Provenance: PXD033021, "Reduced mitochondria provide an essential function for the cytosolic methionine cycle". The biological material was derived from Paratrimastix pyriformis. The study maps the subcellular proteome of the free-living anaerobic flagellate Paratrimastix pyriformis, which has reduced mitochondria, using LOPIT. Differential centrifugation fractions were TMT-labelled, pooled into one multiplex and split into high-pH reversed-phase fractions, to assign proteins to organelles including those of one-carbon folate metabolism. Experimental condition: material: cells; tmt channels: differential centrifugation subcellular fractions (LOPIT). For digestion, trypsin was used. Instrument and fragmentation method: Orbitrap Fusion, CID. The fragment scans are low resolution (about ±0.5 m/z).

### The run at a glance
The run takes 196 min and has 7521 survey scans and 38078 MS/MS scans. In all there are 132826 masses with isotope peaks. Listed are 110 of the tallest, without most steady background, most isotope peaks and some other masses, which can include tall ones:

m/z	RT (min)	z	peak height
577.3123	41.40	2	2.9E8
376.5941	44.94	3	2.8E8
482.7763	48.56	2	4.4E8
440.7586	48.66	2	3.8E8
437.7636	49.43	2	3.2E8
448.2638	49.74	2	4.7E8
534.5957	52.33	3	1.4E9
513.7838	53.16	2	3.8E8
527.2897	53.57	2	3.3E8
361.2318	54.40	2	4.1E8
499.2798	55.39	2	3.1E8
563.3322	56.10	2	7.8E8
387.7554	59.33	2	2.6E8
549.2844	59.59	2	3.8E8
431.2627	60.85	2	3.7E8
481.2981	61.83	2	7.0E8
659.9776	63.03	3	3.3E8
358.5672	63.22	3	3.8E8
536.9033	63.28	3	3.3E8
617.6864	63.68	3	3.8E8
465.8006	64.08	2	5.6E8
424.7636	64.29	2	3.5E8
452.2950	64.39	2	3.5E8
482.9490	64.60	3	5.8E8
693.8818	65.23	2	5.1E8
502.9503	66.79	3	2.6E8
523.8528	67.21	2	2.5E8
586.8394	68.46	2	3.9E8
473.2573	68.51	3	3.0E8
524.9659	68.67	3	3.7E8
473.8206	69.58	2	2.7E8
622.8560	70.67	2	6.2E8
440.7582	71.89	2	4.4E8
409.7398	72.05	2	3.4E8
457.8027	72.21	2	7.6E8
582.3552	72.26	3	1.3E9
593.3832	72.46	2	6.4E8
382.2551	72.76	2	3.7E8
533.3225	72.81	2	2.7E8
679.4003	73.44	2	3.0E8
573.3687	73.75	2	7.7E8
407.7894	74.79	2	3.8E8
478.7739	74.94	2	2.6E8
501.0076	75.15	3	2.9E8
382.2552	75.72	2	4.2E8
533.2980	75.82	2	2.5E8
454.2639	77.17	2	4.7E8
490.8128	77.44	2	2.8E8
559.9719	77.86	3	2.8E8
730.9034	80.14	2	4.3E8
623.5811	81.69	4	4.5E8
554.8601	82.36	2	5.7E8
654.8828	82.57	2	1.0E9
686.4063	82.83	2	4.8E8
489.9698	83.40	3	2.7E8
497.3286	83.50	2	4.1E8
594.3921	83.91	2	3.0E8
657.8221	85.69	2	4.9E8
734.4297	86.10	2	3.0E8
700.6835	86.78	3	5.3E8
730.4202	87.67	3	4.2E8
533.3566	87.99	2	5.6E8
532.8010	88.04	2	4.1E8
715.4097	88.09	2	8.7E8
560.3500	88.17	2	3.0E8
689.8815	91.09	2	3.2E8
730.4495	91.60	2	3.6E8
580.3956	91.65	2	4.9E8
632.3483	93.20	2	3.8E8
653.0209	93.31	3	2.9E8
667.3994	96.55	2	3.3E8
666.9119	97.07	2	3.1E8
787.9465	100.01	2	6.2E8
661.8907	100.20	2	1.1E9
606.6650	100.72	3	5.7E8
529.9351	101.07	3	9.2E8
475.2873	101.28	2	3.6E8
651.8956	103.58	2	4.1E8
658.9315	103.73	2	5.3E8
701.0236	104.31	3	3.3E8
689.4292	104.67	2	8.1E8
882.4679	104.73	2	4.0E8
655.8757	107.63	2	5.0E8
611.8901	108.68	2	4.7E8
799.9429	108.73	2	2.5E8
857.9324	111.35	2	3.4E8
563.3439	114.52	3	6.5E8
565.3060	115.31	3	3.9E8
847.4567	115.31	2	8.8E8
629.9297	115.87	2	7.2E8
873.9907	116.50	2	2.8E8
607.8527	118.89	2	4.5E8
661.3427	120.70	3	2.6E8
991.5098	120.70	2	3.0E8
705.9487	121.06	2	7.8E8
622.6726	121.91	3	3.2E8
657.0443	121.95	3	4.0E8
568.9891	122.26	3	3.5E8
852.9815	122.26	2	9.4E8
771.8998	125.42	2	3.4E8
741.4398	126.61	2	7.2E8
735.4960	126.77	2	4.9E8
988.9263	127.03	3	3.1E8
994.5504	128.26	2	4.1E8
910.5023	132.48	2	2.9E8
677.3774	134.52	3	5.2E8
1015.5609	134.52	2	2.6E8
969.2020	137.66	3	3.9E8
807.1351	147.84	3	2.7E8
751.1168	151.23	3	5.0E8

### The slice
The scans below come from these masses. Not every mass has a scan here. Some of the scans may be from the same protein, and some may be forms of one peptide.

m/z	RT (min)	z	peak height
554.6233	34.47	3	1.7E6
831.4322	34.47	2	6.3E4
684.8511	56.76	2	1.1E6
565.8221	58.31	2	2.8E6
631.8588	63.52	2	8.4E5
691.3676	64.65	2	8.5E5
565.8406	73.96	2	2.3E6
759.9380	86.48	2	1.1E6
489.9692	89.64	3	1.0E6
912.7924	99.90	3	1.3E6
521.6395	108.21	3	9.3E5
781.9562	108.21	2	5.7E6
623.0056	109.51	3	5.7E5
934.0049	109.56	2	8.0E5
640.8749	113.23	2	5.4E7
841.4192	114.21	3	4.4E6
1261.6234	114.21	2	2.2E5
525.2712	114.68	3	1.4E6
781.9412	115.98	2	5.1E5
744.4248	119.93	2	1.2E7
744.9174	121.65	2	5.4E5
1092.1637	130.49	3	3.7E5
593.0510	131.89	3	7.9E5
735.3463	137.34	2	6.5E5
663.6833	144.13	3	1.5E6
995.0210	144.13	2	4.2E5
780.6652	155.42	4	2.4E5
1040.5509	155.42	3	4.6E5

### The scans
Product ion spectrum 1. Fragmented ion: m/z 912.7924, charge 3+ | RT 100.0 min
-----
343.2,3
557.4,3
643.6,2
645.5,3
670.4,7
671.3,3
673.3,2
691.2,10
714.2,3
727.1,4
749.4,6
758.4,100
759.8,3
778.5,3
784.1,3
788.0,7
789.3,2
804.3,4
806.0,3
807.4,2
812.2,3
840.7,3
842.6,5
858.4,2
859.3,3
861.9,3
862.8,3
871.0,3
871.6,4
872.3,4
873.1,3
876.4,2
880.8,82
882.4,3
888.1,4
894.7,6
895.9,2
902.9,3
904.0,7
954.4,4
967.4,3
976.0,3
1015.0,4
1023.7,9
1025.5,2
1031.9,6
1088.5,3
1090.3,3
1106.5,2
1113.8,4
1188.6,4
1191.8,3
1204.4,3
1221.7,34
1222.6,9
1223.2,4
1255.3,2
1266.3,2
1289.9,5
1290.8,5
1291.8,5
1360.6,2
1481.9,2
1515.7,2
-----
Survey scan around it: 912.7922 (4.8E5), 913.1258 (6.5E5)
Sequence: (tmt)-VC(cam)SDIGMNDPEK(tmt)EEELASVR, 0.99
Fragment ions: 758.4 y11++, 1221.7 b9, 691.2 b4, 1023.7 y16++, 1222.6 b9 isotope, 1289.9 y9, 1290.8 y9 isotope, 1188.6 b17++, 804.3 b5, 343.2 y3-H2O, 673.3 b4-H2O, 1106.5 b8, 1515.7 y11

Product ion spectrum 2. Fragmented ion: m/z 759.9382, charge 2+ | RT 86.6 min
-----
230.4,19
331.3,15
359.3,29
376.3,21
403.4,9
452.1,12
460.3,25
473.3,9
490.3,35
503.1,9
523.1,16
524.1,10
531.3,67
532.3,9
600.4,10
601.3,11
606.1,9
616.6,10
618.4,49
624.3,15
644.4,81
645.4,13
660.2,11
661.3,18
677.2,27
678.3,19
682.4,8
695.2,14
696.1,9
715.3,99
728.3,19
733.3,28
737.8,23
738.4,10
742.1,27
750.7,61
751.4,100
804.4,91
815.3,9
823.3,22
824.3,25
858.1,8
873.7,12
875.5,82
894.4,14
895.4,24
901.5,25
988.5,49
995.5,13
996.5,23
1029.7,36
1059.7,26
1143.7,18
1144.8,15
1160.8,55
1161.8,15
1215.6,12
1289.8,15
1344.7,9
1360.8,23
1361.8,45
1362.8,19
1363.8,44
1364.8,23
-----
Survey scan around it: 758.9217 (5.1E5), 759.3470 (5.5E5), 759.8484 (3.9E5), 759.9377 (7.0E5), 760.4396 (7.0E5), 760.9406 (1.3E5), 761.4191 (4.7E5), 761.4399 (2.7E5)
Sequence: (tmt)-ETALAWQNK(tmt), 0.99
Fragment ions: 751.4 p-H2O++, 715.3 b5, 804.4 y4, 875.5 y5, 644.4 b4, 531.3 b3, 1160.8 y8, 618.4 y3, 988.5 y6, 1029.7 b7, 490.3 y2, 359.3 b1, 1059.7 y7, 460.3 b2, 901.5 b6, 376.3 y1, 1143.7 b8 or y8-NH3, 331.3 a1, 1161.8 y8 isotope, 645.4 b4 isotope, 600.4 y3-H2O, 473.3 y2-NH3, 532.3 b3 isotope

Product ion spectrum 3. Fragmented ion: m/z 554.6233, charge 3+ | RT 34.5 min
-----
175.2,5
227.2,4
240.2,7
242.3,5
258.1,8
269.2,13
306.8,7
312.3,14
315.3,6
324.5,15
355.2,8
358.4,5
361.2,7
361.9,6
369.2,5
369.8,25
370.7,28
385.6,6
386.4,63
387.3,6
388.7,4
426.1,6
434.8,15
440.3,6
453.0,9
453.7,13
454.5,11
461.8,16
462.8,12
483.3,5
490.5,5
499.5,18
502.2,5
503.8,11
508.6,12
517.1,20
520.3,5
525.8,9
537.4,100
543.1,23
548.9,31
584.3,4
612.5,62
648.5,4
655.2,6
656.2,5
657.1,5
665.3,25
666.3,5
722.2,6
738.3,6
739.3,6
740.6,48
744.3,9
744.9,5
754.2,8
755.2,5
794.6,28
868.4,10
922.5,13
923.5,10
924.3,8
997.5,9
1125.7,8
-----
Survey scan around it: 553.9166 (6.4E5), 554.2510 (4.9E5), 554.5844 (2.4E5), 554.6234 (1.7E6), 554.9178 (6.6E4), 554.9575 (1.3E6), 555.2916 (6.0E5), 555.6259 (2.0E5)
Sequence: (tmt)-GVPEQQEQPQHR, 0.99
Fragment ions: 537.4 y4, 386.4 b2, 612.5 b4, 740.6 b5, 548.9 p-H2O+++, 794.6 y6, 665.3 y5, 517.1 y8-H2O++, 499.5 b7++, 461.8 y7++, 434.8 b6++, 312.3 y2, 269.2 y4++, 922.5 y7, 868.4 b6, 997.5 b7, 453.0 y7-H2O++, 525.8 y8++, 1125.7 b8, 440.3 y3, 387.3 b2 isotope, 666.3 y5 isotope, 490.5 b7-H2O++, 175.2 y1, 520.3 y4-NH3, 358.4 a2, 483.3 b3, 648.5 y5-NH3

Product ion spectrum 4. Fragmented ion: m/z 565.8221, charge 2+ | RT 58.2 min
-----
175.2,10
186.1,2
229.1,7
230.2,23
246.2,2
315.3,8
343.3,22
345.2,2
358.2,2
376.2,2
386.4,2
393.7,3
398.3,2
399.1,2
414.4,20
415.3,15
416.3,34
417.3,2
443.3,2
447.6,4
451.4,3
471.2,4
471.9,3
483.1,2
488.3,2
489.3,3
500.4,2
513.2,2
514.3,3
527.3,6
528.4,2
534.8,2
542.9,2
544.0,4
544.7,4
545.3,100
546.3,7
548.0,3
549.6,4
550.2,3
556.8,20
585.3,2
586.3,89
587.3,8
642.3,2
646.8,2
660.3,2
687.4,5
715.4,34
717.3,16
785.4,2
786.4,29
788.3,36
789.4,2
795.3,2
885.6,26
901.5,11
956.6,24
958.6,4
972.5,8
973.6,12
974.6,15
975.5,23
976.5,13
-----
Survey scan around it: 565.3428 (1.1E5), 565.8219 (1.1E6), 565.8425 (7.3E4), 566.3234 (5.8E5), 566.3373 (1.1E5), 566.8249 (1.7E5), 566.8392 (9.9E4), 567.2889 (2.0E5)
Sequence: (tmt)-LAGDEAVAR, 0.99
Fragment ions: 545.3 y5, 586.3 b4, 788.3 y8, 715.4 b5, 416.3 y4, 786.4 b6, 885.6 b7, 956.6 b8, 343.3 b1, 414.4 b2, 556.8 p-H2O++, 717.3 y7, 175.2 y1, 315.3 a1, 587.3 b4 isotope, 546.3 y5 isotope, 229.1 y2-NH3, 527.3 y5-H2O, 687.4 a5, 471.2 b3, 642.3 y6-H2O, 660.3 y6, 246.2 y2, 443.3 a3, 789.4 y8 isotope, 417.3 y4 isotope

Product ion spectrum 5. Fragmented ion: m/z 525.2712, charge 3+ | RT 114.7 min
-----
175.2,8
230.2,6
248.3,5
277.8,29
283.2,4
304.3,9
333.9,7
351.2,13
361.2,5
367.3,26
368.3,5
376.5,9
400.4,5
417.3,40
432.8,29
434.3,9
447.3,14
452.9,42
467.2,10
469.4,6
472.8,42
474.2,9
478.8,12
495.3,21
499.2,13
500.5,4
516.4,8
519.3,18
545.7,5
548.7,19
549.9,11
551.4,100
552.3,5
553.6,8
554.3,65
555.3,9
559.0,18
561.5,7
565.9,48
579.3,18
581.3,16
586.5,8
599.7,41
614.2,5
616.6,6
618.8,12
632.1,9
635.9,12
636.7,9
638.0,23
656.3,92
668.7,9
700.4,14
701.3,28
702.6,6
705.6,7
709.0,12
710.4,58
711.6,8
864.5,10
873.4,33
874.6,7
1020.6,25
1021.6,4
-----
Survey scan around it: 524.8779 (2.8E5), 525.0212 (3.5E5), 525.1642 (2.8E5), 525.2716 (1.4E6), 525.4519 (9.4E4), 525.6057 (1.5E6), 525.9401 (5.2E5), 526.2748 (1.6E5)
Sequence: (tmt)-FGFEYFHLER, 0.99
Fragment ions: 554.3 y4, 710.4 b4, 599.7 y9++, 417.3 y3, 873.4 b5, 432.8 y6++, 277.8 y4++, 701.3 y5, 1020.6 b6, 519.3 p-H2O+++, 579.3 b7++, 581.3 b3, 700.4 b9++, 351.2 y5++, 635.9 b8++, 864.5 y6, 555.3 y4 isotope, 434.3 b2, 175.2 y1, 874.6 b5 isotope, 1021.6 b6 isotope

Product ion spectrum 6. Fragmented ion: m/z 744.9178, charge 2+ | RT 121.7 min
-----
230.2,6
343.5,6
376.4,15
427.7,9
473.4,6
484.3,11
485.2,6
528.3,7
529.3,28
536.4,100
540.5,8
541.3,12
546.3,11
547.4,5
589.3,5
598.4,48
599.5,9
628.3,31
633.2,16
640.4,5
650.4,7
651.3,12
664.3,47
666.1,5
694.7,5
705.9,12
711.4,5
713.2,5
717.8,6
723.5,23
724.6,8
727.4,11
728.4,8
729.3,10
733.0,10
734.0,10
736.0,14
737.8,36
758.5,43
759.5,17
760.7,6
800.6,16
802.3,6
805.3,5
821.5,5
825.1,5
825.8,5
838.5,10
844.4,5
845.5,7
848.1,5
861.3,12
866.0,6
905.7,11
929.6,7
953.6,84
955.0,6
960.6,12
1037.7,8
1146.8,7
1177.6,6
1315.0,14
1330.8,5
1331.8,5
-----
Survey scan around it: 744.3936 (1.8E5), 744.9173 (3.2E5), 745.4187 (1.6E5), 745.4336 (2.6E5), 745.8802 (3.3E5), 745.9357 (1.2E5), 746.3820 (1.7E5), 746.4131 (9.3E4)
Sequence: (tmt)-IGEVPIN(deam)FVDR, 0.99
Fragment ions: 536.4 y4, 953.6 b7, 628.3 b4, 529.3 b3, 633.2 y5-H2O, 736.0 p-H2O++, 651.3 y5, 861.3 y7, 960.6 y8, 838.5 b6, 1146.8 y10, 343.5 b1, 844.4 y7-NH3

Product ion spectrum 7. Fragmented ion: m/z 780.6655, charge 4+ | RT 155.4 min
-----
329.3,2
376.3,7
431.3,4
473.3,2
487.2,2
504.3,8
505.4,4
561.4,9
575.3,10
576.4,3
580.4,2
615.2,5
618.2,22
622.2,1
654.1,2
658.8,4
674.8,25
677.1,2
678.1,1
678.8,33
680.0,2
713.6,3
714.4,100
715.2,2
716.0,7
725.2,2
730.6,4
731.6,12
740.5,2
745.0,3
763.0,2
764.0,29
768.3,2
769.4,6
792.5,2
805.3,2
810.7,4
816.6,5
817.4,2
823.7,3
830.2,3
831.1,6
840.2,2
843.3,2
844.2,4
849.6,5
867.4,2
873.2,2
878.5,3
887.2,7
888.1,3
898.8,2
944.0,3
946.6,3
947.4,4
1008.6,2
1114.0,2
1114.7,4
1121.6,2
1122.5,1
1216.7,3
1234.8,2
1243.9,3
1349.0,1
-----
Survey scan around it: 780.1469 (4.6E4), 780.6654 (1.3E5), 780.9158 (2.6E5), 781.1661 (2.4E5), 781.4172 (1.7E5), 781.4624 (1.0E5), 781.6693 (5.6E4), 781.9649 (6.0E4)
Sequence: (tmt)-C(cam)QVDFEILIIDDNSPDGTLAVAQK(tmt), 0.98
Fragment ions: 714.4 b4-H2O, 764.0 y13-H2O++, 674.8 b9++ or y4, 618.2 b8++, 575.3 y3, 561.4 b7++, 504.3 y2, 887.2 y15++, 376.3 y1, 1114.7 y9-NH3, 946.6 b14++, 576.4 y3 isotope, 1008.6 b6, 715.2 b4-H2O isotope

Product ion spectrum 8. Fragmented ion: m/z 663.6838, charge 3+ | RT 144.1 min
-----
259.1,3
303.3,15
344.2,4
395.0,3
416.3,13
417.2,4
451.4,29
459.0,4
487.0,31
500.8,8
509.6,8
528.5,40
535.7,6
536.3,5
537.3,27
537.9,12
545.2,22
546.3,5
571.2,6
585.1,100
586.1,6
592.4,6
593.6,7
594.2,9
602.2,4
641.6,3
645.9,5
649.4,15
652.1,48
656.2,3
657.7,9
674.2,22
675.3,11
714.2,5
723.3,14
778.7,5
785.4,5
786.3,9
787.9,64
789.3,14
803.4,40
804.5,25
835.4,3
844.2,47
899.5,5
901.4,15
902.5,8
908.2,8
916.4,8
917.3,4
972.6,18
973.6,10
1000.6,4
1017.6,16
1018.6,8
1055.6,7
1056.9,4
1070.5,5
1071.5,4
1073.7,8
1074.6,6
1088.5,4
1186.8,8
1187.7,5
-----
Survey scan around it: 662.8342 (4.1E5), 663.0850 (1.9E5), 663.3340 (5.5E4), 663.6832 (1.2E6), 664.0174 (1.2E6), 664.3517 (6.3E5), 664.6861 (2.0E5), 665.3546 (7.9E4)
Sequence: (tmt)-SLDDQLATLEEELQR, 0.99
Fragment ions: 585.1 b9-H2O++, 787.9 b12++, 844.2 b13++, 528.5 b8-H2O++, 803.4 y6, 487.0 b7++, 451.4 b6++, 537.3 b8++, 804.5 y6 isotope, 674.2 y5, 545.2 y4 or b3, 972.6 b7, 1017.6 y8, 303.3 y2, 901.4 b6, 649.4 b10-H2O++, 723.3 y12++ or b11++, 416.3 y3, 675.3 y5 isotope, 973.6 b7 isotope, 786.3 y6-NH3, 657.7 p-H2O+++, 594.2 b9++, 916.4 y7, 908.2 b14++, 902.5 b6 isotope, 1018.6 y8 isotope, 1186.8 b9, 1073.7 b8, 1074.6 b8 isotope, 785.4 y6-H2O, 1187.7 b9 isotope, 1070.5 y9-H2O, 917.3 y7 isotope, 417.2 y3 isotope, 1088.5 y9, 459.0 y7++

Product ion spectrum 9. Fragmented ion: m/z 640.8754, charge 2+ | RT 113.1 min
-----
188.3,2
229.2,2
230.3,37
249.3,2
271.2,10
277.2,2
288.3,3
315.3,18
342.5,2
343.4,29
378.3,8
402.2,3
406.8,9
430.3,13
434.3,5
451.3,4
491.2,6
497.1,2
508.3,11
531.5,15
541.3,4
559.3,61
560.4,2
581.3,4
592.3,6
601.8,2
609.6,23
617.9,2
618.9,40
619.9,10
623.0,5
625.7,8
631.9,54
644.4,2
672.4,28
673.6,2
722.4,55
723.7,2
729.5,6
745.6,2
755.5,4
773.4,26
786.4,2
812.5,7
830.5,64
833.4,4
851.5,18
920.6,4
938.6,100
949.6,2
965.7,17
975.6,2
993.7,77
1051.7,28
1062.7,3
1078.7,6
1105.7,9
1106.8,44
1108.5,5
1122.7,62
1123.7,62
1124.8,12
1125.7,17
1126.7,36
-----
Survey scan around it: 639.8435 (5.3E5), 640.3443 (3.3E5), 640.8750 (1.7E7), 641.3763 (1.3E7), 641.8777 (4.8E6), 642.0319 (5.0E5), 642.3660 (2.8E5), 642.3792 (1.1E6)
Sequence: (tmt)-LSEITGYLR, 0.99
Fragment ions: 938.6 y8, 993.7 b7, 830.5 b6, 559.3 b3, 722.4 y6, 631.9 p-H2O++, 1106.8 b8, 343.4 b1, 672.4 b4, 773.4 b5, 609.6 y5, 315.3 a1, 851.5 y7, 965.7 a7, 531.5 a3, 430.3 b2, 508.3 y4, 271.2 y2-NH3, 812.5 b6-H2O, 592.3 y5-NH3, 491.2 y4-NH3, 1078.7 a8, 434.3 y3-NH3, 451.3 y3, 833.4 y7-H2O, 541.3 b3-H2O, 920.6 y8-H2O, 755.5 b5-H2O, 402.2 a2, 288.3 y2, 560.4 b3 isotope, 975.6 b7-H2O, 745.6 a5, 644.4 a4, 673.6 b4 isotope

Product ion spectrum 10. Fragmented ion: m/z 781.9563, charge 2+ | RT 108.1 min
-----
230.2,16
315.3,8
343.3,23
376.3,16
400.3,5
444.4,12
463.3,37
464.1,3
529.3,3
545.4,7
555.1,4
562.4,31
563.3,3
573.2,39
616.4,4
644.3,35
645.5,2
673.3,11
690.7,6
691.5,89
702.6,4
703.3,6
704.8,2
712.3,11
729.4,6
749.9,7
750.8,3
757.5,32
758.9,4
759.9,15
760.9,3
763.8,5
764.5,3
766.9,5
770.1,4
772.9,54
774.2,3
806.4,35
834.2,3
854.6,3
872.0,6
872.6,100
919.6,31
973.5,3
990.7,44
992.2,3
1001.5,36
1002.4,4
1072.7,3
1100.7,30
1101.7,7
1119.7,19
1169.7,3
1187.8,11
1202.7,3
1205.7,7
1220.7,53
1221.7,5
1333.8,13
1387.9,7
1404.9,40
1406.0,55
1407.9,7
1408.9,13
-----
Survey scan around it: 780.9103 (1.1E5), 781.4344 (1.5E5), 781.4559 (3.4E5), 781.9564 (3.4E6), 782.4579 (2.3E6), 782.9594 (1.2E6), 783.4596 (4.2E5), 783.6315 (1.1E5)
Sequence: (tmt)-LTEALDEVSK(tmt), 0.99
Fragment ions: 872.6 b6, 691.5 y4, 772.9 p-H2O++, 1220.7 y9, 990.7 y7, 573.2 b3, 463.3 y2, 1001.5 b7, 644.3 b4, 806.4 y5, 757.5 b5, 562.4 y3, 919.6 y6, 1100.7 b8, 343.3 b1, 1119.7 y8, 376.3 y1, 444.4 b2, 1187.8 b9, 315.3 a1, 1221.7 y9 isotope, 1002.4 b7 isotope, 616.4 a4, 1169.7 b9-H2O, 1202.7 y9-H2O, 854.6 b6-H2O, 1072.7 a8, 563.3 y3 isotope, 464.1 y2 isotope

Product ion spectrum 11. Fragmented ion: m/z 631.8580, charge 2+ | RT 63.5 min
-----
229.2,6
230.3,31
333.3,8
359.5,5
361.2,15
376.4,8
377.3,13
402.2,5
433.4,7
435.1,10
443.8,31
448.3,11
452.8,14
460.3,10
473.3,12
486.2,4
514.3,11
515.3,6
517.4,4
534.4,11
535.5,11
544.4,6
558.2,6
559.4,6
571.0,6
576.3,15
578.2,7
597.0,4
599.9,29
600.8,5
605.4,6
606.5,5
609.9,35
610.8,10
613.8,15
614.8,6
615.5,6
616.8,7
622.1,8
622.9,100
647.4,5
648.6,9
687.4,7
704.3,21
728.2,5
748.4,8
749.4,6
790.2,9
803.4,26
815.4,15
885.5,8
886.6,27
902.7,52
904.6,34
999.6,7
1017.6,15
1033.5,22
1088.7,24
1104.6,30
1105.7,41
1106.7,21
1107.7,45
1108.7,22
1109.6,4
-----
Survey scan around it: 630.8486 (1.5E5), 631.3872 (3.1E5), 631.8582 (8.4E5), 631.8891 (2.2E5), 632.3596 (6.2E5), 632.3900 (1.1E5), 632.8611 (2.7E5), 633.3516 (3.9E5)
Sequence: (tmt)-MSQQVTIAR, 0.99
Fragment ions: 622.9 p-H2O++, 902.7 y8, 904.6 b6, 886.6 b6-H2O, 803.4 b5, 1088.7 b8, 704.3 b4, 576.3 b3, 361.2 b1, 1017.6 b7, 815.4 y7, 448.3 b2, 460.3 y4, 333.3 a1, 885.5 y8-NH3, 999.6 b7-H2O, 229.2 y2-NH3, 558.2 b3-H2O, 359.5 y3

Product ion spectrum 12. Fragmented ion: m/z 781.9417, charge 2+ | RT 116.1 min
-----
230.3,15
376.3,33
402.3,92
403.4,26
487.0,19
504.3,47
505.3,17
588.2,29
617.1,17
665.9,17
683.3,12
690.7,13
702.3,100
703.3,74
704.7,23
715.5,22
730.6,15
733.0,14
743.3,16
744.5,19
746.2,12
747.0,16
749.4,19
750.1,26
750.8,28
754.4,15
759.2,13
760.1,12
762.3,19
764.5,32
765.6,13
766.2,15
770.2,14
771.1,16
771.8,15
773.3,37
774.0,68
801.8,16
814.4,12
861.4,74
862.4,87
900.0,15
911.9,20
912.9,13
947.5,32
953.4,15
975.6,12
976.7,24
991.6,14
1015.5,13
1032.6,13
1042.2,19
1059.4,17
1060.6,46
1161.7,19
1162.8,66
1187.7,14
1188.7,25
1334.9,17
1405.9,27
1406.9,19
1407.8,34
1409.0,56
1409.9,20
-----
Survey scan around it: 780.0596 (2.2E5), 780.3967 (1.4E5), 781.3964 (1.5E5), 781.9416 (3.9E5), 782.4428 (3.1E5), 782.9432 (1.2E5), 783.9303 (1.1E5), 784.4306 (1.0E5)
Sequence: (tmt)-GDWNPFIQK(tmt), 0.99
Fragment ions: 702.3 b4, 402.3 b2, 861.4 y5, 504.3 y2, 773.3 p-H2O++, 376.3 y1, 764.5 y4, 588.2 b3, 403.4 b2 isotope, 1161.7 y7, 1059.4 b7, 505.3 y2 isotope, 1187.7 b8, 765.6 y4 isotope, 975.6 y6

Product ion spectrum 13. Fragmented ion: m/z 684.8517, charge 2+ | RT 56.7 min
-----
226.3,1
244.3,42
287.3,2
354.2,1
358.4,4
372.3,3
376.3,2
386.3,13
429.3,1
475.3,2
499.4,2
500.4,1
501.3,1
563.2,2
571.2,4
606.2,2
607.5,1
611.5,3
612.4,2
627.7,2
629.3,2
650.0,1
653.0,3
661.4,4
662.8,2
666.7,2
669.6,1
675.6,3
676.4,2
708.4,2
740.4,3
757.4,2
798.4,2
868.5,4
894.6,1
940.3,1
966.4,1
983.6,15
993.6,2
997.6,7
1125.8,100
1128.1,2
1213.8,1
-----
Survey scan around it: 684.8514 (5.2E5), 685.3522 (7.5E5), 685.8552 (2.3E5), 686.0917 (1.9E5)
Compared with scan 3, this peptide measures about 293.16 Da lighter. Shared peaks include scan 3's b2, b7 and b8. Shifted by that mass: scan 3's y4 to 244.3 (y2 here), y5 to 372.3 (y3 here).
Sequence: (tmt)-GVPEQQEQPQ, 0.99
Fragment ions: 1125.8 b8, 244.3 y2, 983.6 y8, 386.3 b2, 997.6 b7, 358.4 a2, 372.3 y3, 611.5 y5-H2O

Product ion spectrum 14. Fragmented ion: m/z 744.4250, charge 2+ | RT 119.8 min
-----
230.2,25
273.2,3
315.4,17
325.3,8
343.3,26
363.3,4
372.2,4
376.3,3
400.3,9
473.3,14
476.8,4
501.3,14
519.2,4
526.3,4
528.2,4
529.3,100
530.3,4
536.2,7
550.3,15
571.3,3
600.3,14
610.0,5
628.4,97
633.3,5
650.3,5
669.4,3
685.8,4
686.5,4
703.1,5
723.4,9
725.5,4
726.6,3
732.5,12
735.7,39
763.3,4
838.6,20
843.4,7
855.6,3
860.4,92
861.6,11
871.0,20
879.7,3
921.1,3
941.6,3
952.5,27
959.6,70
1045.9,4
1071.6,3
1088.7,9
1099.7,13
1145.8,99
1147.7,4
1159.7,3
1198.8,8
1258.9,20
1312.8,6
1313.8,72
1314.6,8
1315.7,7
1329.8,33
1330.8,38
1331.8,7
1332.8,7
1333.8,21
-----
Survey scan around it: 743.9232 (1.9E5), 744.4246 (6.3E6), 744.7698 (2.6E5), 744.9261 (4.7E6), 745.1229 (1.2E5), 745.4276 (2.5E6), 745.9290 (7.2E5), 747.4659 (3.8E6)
Compared with scan 6, the neutral mass is about 0.99 Da lighter. Shared peaks include that scan's b1, b3, b4 and b6.
Sequence: (tmt)-IGEVPINFVDR, 0.99
Fragment ions: 529.3 b3, 1145.8 y10, 628.4 b4, 860.4 y7, 1313.8 b10, 959.6 y8, 735.7 p-H2O++, 952.5 b7, 343.3 b1, 838.6 b6, 315.4 a1, 501.3 a3, 1099.7 b8, 400.3 b2, 1088.7 y9, 1314.6 b10 isotope, 1198.8 b9, 650.3 y5, 633.3 y5-NH3, 530.3 b3 isotope, 725.5 b5, 519.2 y4-NH3, 273.2 y2-NH3, 941.6 y8-H2O

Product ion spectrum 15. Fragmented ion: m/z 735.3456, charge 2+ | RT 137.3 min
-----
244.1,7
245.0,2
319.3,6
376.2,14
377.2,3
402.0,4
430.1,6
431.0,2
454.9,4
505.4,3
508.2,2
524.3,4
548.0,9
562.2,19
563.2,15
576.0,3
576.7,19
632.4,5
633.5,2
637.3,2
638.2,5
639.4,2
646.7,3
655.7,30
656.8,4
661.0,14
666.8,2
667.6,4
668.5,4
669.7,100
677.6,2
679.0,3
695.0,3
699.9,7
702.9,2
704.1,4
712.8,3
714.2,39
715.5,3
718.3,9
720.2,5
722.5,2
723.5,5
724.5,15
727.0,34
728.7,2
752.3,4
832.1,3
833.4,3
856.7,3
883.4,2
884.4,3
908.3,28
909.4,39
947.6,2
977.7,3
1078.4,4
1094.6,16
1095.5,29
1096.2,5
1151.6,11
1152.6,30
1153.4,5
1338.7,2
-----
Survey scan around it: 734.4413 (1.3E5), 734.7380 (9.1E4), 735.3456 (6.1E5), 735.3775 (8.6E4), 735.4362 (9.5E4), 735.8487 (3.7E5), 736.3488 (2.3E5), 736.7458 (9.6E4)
Sequence: (tmt)-YMNGGGVWGWN, 0.99
Fragment ions: 908.3 b7, 562.2 y4, 1094.6 b8, 724.5 a5, 376.2 y3, 1151.6 b9, 718.3 y6, 319.3 y2, 638.2 b3, 752.3 b5, 524.3 b2, 377.2 y3 isotope

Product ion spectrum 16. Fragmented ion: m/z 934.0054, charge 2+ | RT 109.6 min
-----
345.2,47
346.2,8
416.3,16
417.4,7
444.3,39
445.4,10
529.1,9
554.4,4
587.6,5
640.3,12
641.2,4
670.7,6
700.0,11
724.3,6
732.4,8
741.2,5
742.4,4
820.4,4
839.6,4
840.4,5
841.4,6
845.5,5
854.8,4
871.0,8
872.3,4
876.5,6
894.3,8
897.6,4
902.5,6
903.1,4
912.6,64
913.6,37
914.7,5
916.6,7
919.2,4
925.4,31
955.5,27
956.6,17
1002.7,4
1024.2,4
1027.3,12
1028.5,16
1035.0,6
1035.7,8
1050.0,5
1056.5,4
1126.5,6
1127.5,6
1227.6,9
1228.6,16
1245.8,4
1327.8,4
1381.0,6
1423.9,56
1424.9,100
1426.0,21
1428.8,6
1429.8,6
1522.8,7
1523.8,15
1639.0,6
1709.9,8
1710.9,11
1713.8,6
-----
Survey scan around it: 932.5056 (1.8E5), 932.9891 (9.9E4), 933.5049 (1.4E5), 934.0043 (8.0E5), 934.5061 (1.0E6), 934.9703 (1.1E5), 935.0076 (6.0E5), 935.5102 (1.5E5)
Sequence: (tmt)-DVPVTVDTSTLATYR, 0.99
Fragment ions: 912.6 y8, 1423.9 y13, 345.2 b1, 444.3 b2, 913.6 y8 isotope, 925.4 p-H2O++, 955.5 b7, 956.6 b7 isotope, 1028.5 a8, 416.3 a2, 1027.3 y9, 640.3 b4, 445.4 b2 isotope, 1227.6 y11, 1522.8 y14, 1429.8 b12 isotope, 1428.8 b12, 724.3 y6, 840.4 b6, 641.2 b4 isotope, 1056.5 b8

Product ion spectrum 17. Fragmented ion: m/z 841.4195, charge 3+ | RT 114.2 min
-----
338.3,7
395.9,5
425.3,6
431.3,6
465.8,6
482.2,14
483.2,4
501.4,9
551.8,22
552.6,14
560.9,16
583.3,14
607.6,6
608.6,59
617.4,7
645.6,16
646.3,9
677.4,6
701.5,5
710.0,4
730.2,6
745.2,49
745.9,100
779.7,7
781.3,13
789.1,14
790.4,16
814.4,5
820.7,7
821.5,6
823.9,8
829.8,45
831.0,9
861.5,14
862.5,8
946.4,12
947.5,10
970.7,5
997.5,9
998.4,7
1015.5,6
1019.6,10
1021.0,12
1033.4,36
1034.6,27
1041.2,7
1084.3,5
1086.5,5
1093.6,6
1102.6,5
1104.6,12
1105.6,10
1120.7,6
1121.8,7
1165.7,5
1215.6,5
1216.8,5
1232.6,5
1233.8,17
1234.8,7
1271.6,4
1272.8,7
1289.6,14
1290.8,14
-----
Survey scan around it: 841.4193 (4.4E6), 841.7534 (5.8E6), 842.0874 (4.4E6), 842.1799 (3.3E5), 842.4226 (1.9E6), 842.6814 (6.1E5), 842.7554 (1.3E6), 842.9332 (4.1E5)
Sequence: (tmt)-VANYIASATLGQASTDM(ox)TGSYR, 0.99
Fragment ions: 745.2 b13++, 1033.4 y9, 1034.6 y9 isotope, 1233.8 b10, 560.9 b9++, 645.6 y12++, 790.4 b5, 1290.8 b11, 1289.6 y12, 482.2 y4, 789.1 b14++, 861.5 b6, 583.3 y5, 1021.0 b18++, 1104.6 y10, 946.4 y8, 1105.6 y10 isotope, 1019.6 b8, 862.5 b6 isotope, 1272.8 b11-H2O, 1234.8 b10 isotope, 338.3 y2, 677.4 b4, 425.3 y3, 1120.7 b9, 1015.5 y9-H2O, 970.7 b17++, 1086.5 y10-H2O, 1102.6 b9-H2O, 1165.7 b21-H2O++, 1232.6 y11, 1084.3 b20-H2O++, 710.0 b12++, 483.2 y4 isotope, 1271.6 y12-H2O

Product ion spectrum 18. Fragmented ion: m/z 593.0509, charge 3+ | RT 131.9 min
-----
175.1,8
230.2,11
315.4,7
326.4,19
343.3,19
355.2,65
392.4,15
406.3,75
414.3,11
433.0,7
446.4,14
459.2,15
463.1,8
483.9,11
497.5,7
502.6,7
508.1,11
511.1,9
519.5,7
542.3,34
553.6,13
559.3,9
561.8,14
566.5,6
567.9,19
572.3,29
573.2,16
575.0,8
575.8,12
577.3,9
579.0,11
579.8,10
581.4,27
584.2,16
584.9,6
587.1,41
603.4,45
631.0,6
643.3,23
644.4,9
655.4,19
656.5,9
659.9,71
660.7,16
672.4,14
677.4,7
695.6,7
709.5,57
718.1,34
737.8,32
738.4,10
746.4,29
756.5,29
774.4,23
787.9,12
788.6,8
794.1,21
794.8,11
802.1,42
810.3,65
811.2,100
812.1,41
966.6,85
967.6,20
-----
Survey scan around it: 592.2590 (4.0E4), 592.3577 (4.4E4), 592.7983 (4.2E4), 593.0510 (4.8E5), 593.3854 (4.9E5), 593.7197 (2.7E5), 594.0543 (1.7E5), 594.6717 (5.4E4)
Sequence: (tmt)-LAQLRPILALVGQR, 0.99
Fragment ions: 966.6 y9, 406.3 b5++, 659.9 b10++, 709.5 b11++, 603.4 b9++, 802.1 b13++, 587.1 p-H2O+++, 542.3 b3, 718.1 y13++, 737.8 b12++, 572.3 y5, 756.5 y7, 643.3 y6, 967.6 y9 isotope, 343.3 b1, 655.4 b4, 567.9 b8++, 459.2 y4, 561.8 y10++, 483.9 y9++, 414.3 b2, 230.2 y4++, 656.5 b4 isotope, 644.4 y6 isotope, 175.1 y1, 315.4 a1

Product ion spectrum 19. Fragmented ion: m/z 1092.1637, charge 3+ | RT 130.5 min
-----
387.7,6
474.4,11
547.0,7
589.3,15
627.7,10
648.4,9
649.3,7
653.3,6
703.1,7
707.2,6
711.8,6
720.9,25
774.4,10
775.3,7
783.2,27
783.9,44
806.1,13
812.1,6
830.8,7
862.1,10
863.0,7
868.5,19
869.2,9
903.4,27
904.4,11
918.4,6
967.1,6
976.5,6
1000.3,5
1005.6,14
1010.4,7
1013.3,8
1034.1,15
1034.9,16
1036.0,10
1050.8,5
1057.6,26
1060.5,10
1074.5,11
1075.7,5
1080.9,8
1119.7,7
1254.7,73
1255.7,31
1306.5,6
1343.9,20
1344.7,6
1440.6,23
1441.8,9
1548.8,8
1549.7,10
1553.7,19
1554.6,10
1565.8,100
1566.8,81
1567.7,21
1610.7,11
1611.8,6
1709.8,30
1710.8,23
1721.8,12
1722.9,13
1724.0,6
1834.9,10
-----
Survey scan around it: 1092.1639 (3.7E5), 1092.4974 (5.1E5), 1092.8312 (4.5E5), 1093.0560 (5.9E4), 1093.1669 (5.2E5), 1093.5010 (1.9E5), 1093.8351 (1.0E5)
Sequence: (tmt)-EDDNAEMGYWIGVPYWNHGYTTEAAR, 0.99
Fragment ions: 1565.8 y13, 1566.8 y13 isotope, 1254.7 b9, 1255.7 b9 isotope, 1709.8 b13, 783.2 y13++, 903.4 b6, 720.9 b10++, 1440.6 b10, 1710.8 b13 isotope, 1343.9 y23++, 1553.7 b11, 868.5 y8, 589.3 b3, 1005.6 y9, 1722.9 y15 isotope, 806.1 b12++, 1721.8 y15, 1074.5 b8-NH3, 904.4 b6 isotope, 474.4 b2, 1610.7 b12, 774.4 b5, 1554.6 b11 isotope, 1834.9 y16, 1441.8 b10 isotope, 648.4 y6, 1119.7 y10, 387.7 b5++, 653.3 y11++, 976.5 b15-H2O++, 1611.8 b12 isotope

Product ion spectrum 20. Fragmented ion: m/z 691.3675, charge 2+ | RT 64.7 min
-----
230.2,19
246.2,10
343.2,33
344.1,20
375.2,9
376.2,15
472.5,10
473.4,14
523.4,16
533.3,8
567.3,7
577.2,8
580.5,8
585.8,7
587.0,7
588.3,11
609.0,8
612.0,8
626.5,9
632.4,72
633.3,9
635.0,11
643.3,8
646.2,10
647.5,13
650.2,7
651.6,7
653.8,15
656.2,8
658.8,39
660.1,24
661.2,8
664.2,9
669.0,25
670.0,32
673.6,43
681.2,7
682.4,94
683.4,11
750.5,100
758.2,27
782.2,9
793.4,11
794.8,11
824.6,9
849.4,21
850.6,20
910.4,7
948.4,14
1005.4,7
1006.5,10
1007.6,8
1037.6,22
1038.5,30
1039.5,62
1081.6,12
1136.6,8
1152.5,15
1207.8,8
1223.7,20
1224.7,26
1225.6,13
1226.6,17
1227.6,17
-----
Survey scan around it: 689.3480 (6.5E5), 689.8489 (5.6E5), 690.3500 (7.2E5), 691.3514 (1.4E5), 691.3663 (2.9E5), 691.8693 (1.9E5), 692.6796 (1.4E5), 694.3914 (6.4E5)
Sequence: (tmt)-AGNYDVVTGTR, 0.99
Fragment ions: 750.5 b5, 682.4 p-H2O++, 632.4 y6, 849.4 b6, 948.4 b7, 1081.6 y10, 472.5 b3, 1006.5 y9-H2O, 633.3 y6 isotope, 533.3 y5, 1207.8 b10, 910.4 y8

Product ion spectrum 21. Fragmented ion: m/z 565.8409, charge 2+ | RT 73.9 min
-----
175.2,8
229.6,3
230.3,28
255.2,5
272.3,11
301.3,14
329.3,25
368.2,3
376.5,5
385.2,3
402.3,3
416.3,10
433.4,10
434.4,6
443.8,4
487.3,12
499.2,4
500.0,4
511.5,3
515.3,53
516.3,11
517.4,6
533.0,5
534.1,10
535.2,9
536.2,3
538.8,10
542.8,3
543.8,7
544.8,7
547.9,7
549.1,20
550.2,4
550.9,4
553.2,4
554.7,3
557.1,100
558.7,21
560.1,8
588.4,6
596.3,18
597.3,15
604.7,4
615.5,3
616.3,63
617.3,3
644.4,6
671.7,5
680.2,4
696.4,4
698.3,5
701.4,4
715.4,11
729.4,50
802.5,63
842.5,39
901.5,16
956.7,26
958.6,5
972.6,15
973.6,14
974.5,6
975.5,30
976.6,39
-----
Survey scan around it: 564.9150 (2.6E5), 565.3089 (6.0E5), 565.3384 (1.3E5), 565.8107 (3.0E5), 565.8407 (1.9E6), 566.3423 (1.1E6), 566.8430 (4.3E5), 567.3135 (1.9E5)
Sequence: (tmt)-VSAELINR, 0.99
Fragment ions: 557.1 p-H2O++, 616.3 b4, 802.5 y7, 515.3 y4, 729.4 b5, 842.5 b6, 956.7 b7, 329.3 b1, 301.3 a1, 487.3 b3, 715.4 y6, 516.3 y4 isotope, 416.3 b2, 175.2 y1, 588.4 a4, 644.4 y5, 698.3 y6-NH3, 701.4 a5, 402.3 y3, 385.2 y3-NH3, 617.3 b4 isotope

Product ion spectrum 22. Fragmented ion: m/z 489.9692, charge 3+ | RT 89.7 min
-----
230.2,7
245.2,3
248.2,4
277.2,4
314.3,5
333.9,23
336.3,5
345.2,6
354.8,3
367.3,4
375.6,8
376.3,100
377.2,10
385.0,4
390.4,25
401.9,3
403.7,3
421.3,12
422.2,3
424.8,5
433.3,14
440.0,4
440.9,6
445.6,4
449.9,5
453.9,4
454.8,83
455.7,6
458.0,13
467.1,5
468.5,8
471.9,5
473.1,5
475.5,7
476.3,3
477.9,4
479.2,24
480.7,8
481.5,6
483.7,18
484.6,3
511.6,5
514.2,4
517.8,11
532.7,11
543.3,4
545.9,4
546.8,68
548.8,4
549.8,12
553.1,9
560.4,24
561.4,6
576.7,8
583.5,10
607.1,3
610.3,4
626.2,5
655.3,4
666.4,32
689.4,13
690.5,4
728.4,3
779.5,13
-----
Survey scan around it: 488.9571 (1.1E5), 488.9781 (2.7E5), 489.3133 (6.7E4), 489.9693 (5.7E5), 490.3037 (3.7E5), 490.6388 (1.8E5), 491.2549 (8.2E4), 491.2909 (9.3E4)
Sequence: (tmt)-HADLIEALK(tmt), 0.99
Fragment ions: 376.3 y1, 454.8 b6++, 546.8 b8++, 666.4 b4, 390.4 b5++, 560.4 y3, 333.9 b4++, 689.4 y4, 779.5 b5, 377.2 y1 isotope, 345.2 y4++, 561.4 y3 isotope, 367.3 b1, 690.5 y4 isotope, 401.9 y5++

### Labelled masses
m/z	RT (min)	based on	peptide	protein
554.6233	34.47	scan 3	(tmt)-GVPEQQEQPQHR	40S ribosomal protein S20 (A0ABQ8UUI0)
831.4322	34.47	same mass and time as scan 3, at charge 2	(tmt)-GVPEQQEQPQHR	40S ribosomal protein S20 (A0ABQ8UUI0)
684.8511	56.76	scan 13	(tmt)-GVPEQQEQPQ	40S ribosomal protein S20 (A0ABQ8UUI0)
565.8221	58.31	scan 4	(tmt)-LAGDEAVAR	GNAT family N-acetyltransferase (A0ABQ8UL56)
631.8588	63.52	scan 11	(tmt)-MSQQVTIAR	Bardet-Biedl syndrome 7 protein (A0ABQ8UZR5)
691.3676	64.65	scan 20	(tmt)-AGNYDVVTGTR	Dolichol-phosphate mannosyltransferase subunit 1 (A0ABQ8UKS7)
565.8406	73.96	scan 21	(tmt)-VSAELINR	40S ribosomal protein S20 (A0ABQ8UUI0)
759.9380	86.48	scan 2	(tmt)-ETALAWQNK(tmt)	Bardet-Biedl syndrome 7 protein (A0ABQ8UZR5)
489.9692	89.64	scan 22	(tmt)-HADLIEALK(tmt)	Bardet-Biedl syndrome 7 protein (A0ABQ8UZR5)
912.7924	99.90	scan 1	(tmt)-VC(cam)SDIGMNDPEK(tmt)EEELASVR	Microtubule-associated protein (A0ABQ8UH79)
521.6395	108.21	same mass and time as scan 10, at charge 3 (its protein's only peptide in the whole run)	(tmt)-LTEALDEVSK(tmt)	Uncharacterized protein (A0ABQ8UPB0) (rests on one peptide)
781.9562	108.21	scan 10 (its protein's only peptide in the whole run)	(tmt)-LTEALDEVSK(tmt)	Uncharacterized protein (A0ABQ8UPB0) (rests on one peptide)
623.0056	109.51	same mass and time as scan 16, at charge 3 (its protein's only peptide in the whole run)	(tmt)-DVPVTVDTSTLATYR	Uncharacterized protein (A0ABQ8U778) (rests on one peptide)
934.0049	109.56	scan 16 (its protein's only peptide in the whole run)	(tmt)-DVPVTVDTSTLATYR	Uncharacterized protein (A0ABQ8U778) (rests on one peptide)
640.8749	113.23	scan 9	(tmt)-LSEITGYLR	Dolichol-phosphate mannosyltransferase subunit 1 (A0ABQ8UKS7)
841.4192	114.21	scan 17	(tmt)-VANYIASATLGQASTDM(ox)TGSYR	Dolichol-phosphate mannosyltransferase subunit 1 (A0ABQ8UKS7)
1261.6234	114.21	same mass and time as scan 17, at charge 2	(tmt)-VANYIASATLGQASTDM(ox)TGSYR	Dolichol-phosphate mannosyltransferase subunit 1 (A0ABQ8UKS7)
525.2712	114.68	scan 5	(tmt)-FGFEYFHLER	GNAT family N-acetyltransferase (A0ABQ8UL56)
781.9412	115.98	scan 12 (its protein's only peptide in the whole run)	(tmt)-GDWNPFIQK(tmt)	Uncharacterized protein (A0ABQ8U8S6) (rests on one peptide)
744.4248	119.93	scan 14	(tmt)-IGEVPINFVDR	Dolichol-phosphate mannosyltransferase subunit 1 (A0ABQ8UKS7)
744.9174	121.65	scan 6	(tmt)-IGEVPIN(deam)FVDR	Dolichol-phosphate mannosyltransferase subunit 1 (A0ABQ8UKS7)
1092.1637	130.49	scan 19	(tmt)-EDDNAEMGYWIGVPYWNHGYTTEAAR	GNAT family N-acetyltransferase (A0ABQ8UL56)
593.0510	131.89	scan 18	(tmt)-LAQLRPILALVGQR	Microtubule-associated protein (A0ABQ8UH79)
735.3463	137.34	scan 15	(tmt)-YMNGGGVWGWN	Dolichol-phosphate mannosyltransferase subunit 1 (A0ABQ8UKS7)
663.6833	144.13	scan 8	(tmt)-SLDDQLATLEEELQR	Microtubule-associated protein (A0ABQ8UH79)
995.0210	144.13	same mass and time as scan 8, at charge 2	(tmt)-SLDDQLATLEEELQR	Microtubule-associated protein (A0ABQ8UH79)
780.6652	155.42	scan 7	(tmt)-C(cam)QVDFEILIIDDNSPDGTLAVAQK(tmt)	Dolichol-phosphate mannosyltransferase subunit 1 (A0ABQ8UKS7)
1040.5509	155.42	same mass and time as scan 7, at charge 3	(tmt)-C(cam)QVDFEILIIDDNSPDGTLAVAQK(tmt)	Dolichol-phosphate mannosyltransferase subunit 1 (A0ABQ8UKS7)

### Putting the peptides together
- Scans 1, 8 and 18: 3 peptides of Microtubule-associated protein (PAPYR_7982, A0ABQ8UH79). These scans cover residues 54-73, 257-271 and 355-368 of its 700 residues.
- Scans 2, 11 and 22: 3 peptides of Bardet-Biedl syndrome 7 protein (PAPYR_61, A0ABQ8UZR5). These scans cover residues 57-65 and 710-727 of its 814 residues.
- Scans 3, 13 and 21: 3 peptides of 40S ribosomal protein S20 (PAPYR_1964, A0ABQ8UUI0). These scans cover residues 11-22 and 38-45 of its 133 residues.
- Scans 4, 5 and 19: 3 peptides of GNAT family N-acetyltransferase (PAPYR_4013, A0ABQ8UL56). These scans cover residues 35-43, 97-122 and 127-136 of its 194 residues.
- Scans 6, 7, 9, 14, 15, 17 and 20: 6 peptides of Dolichol-phosphate mannosyltransferase subunit 1 (PAPYR_4204, A0ABQ8UKS7). These scans cover residues 31-54, 114-135, 144-165, 201-211 and 220-228 of its 251 residues.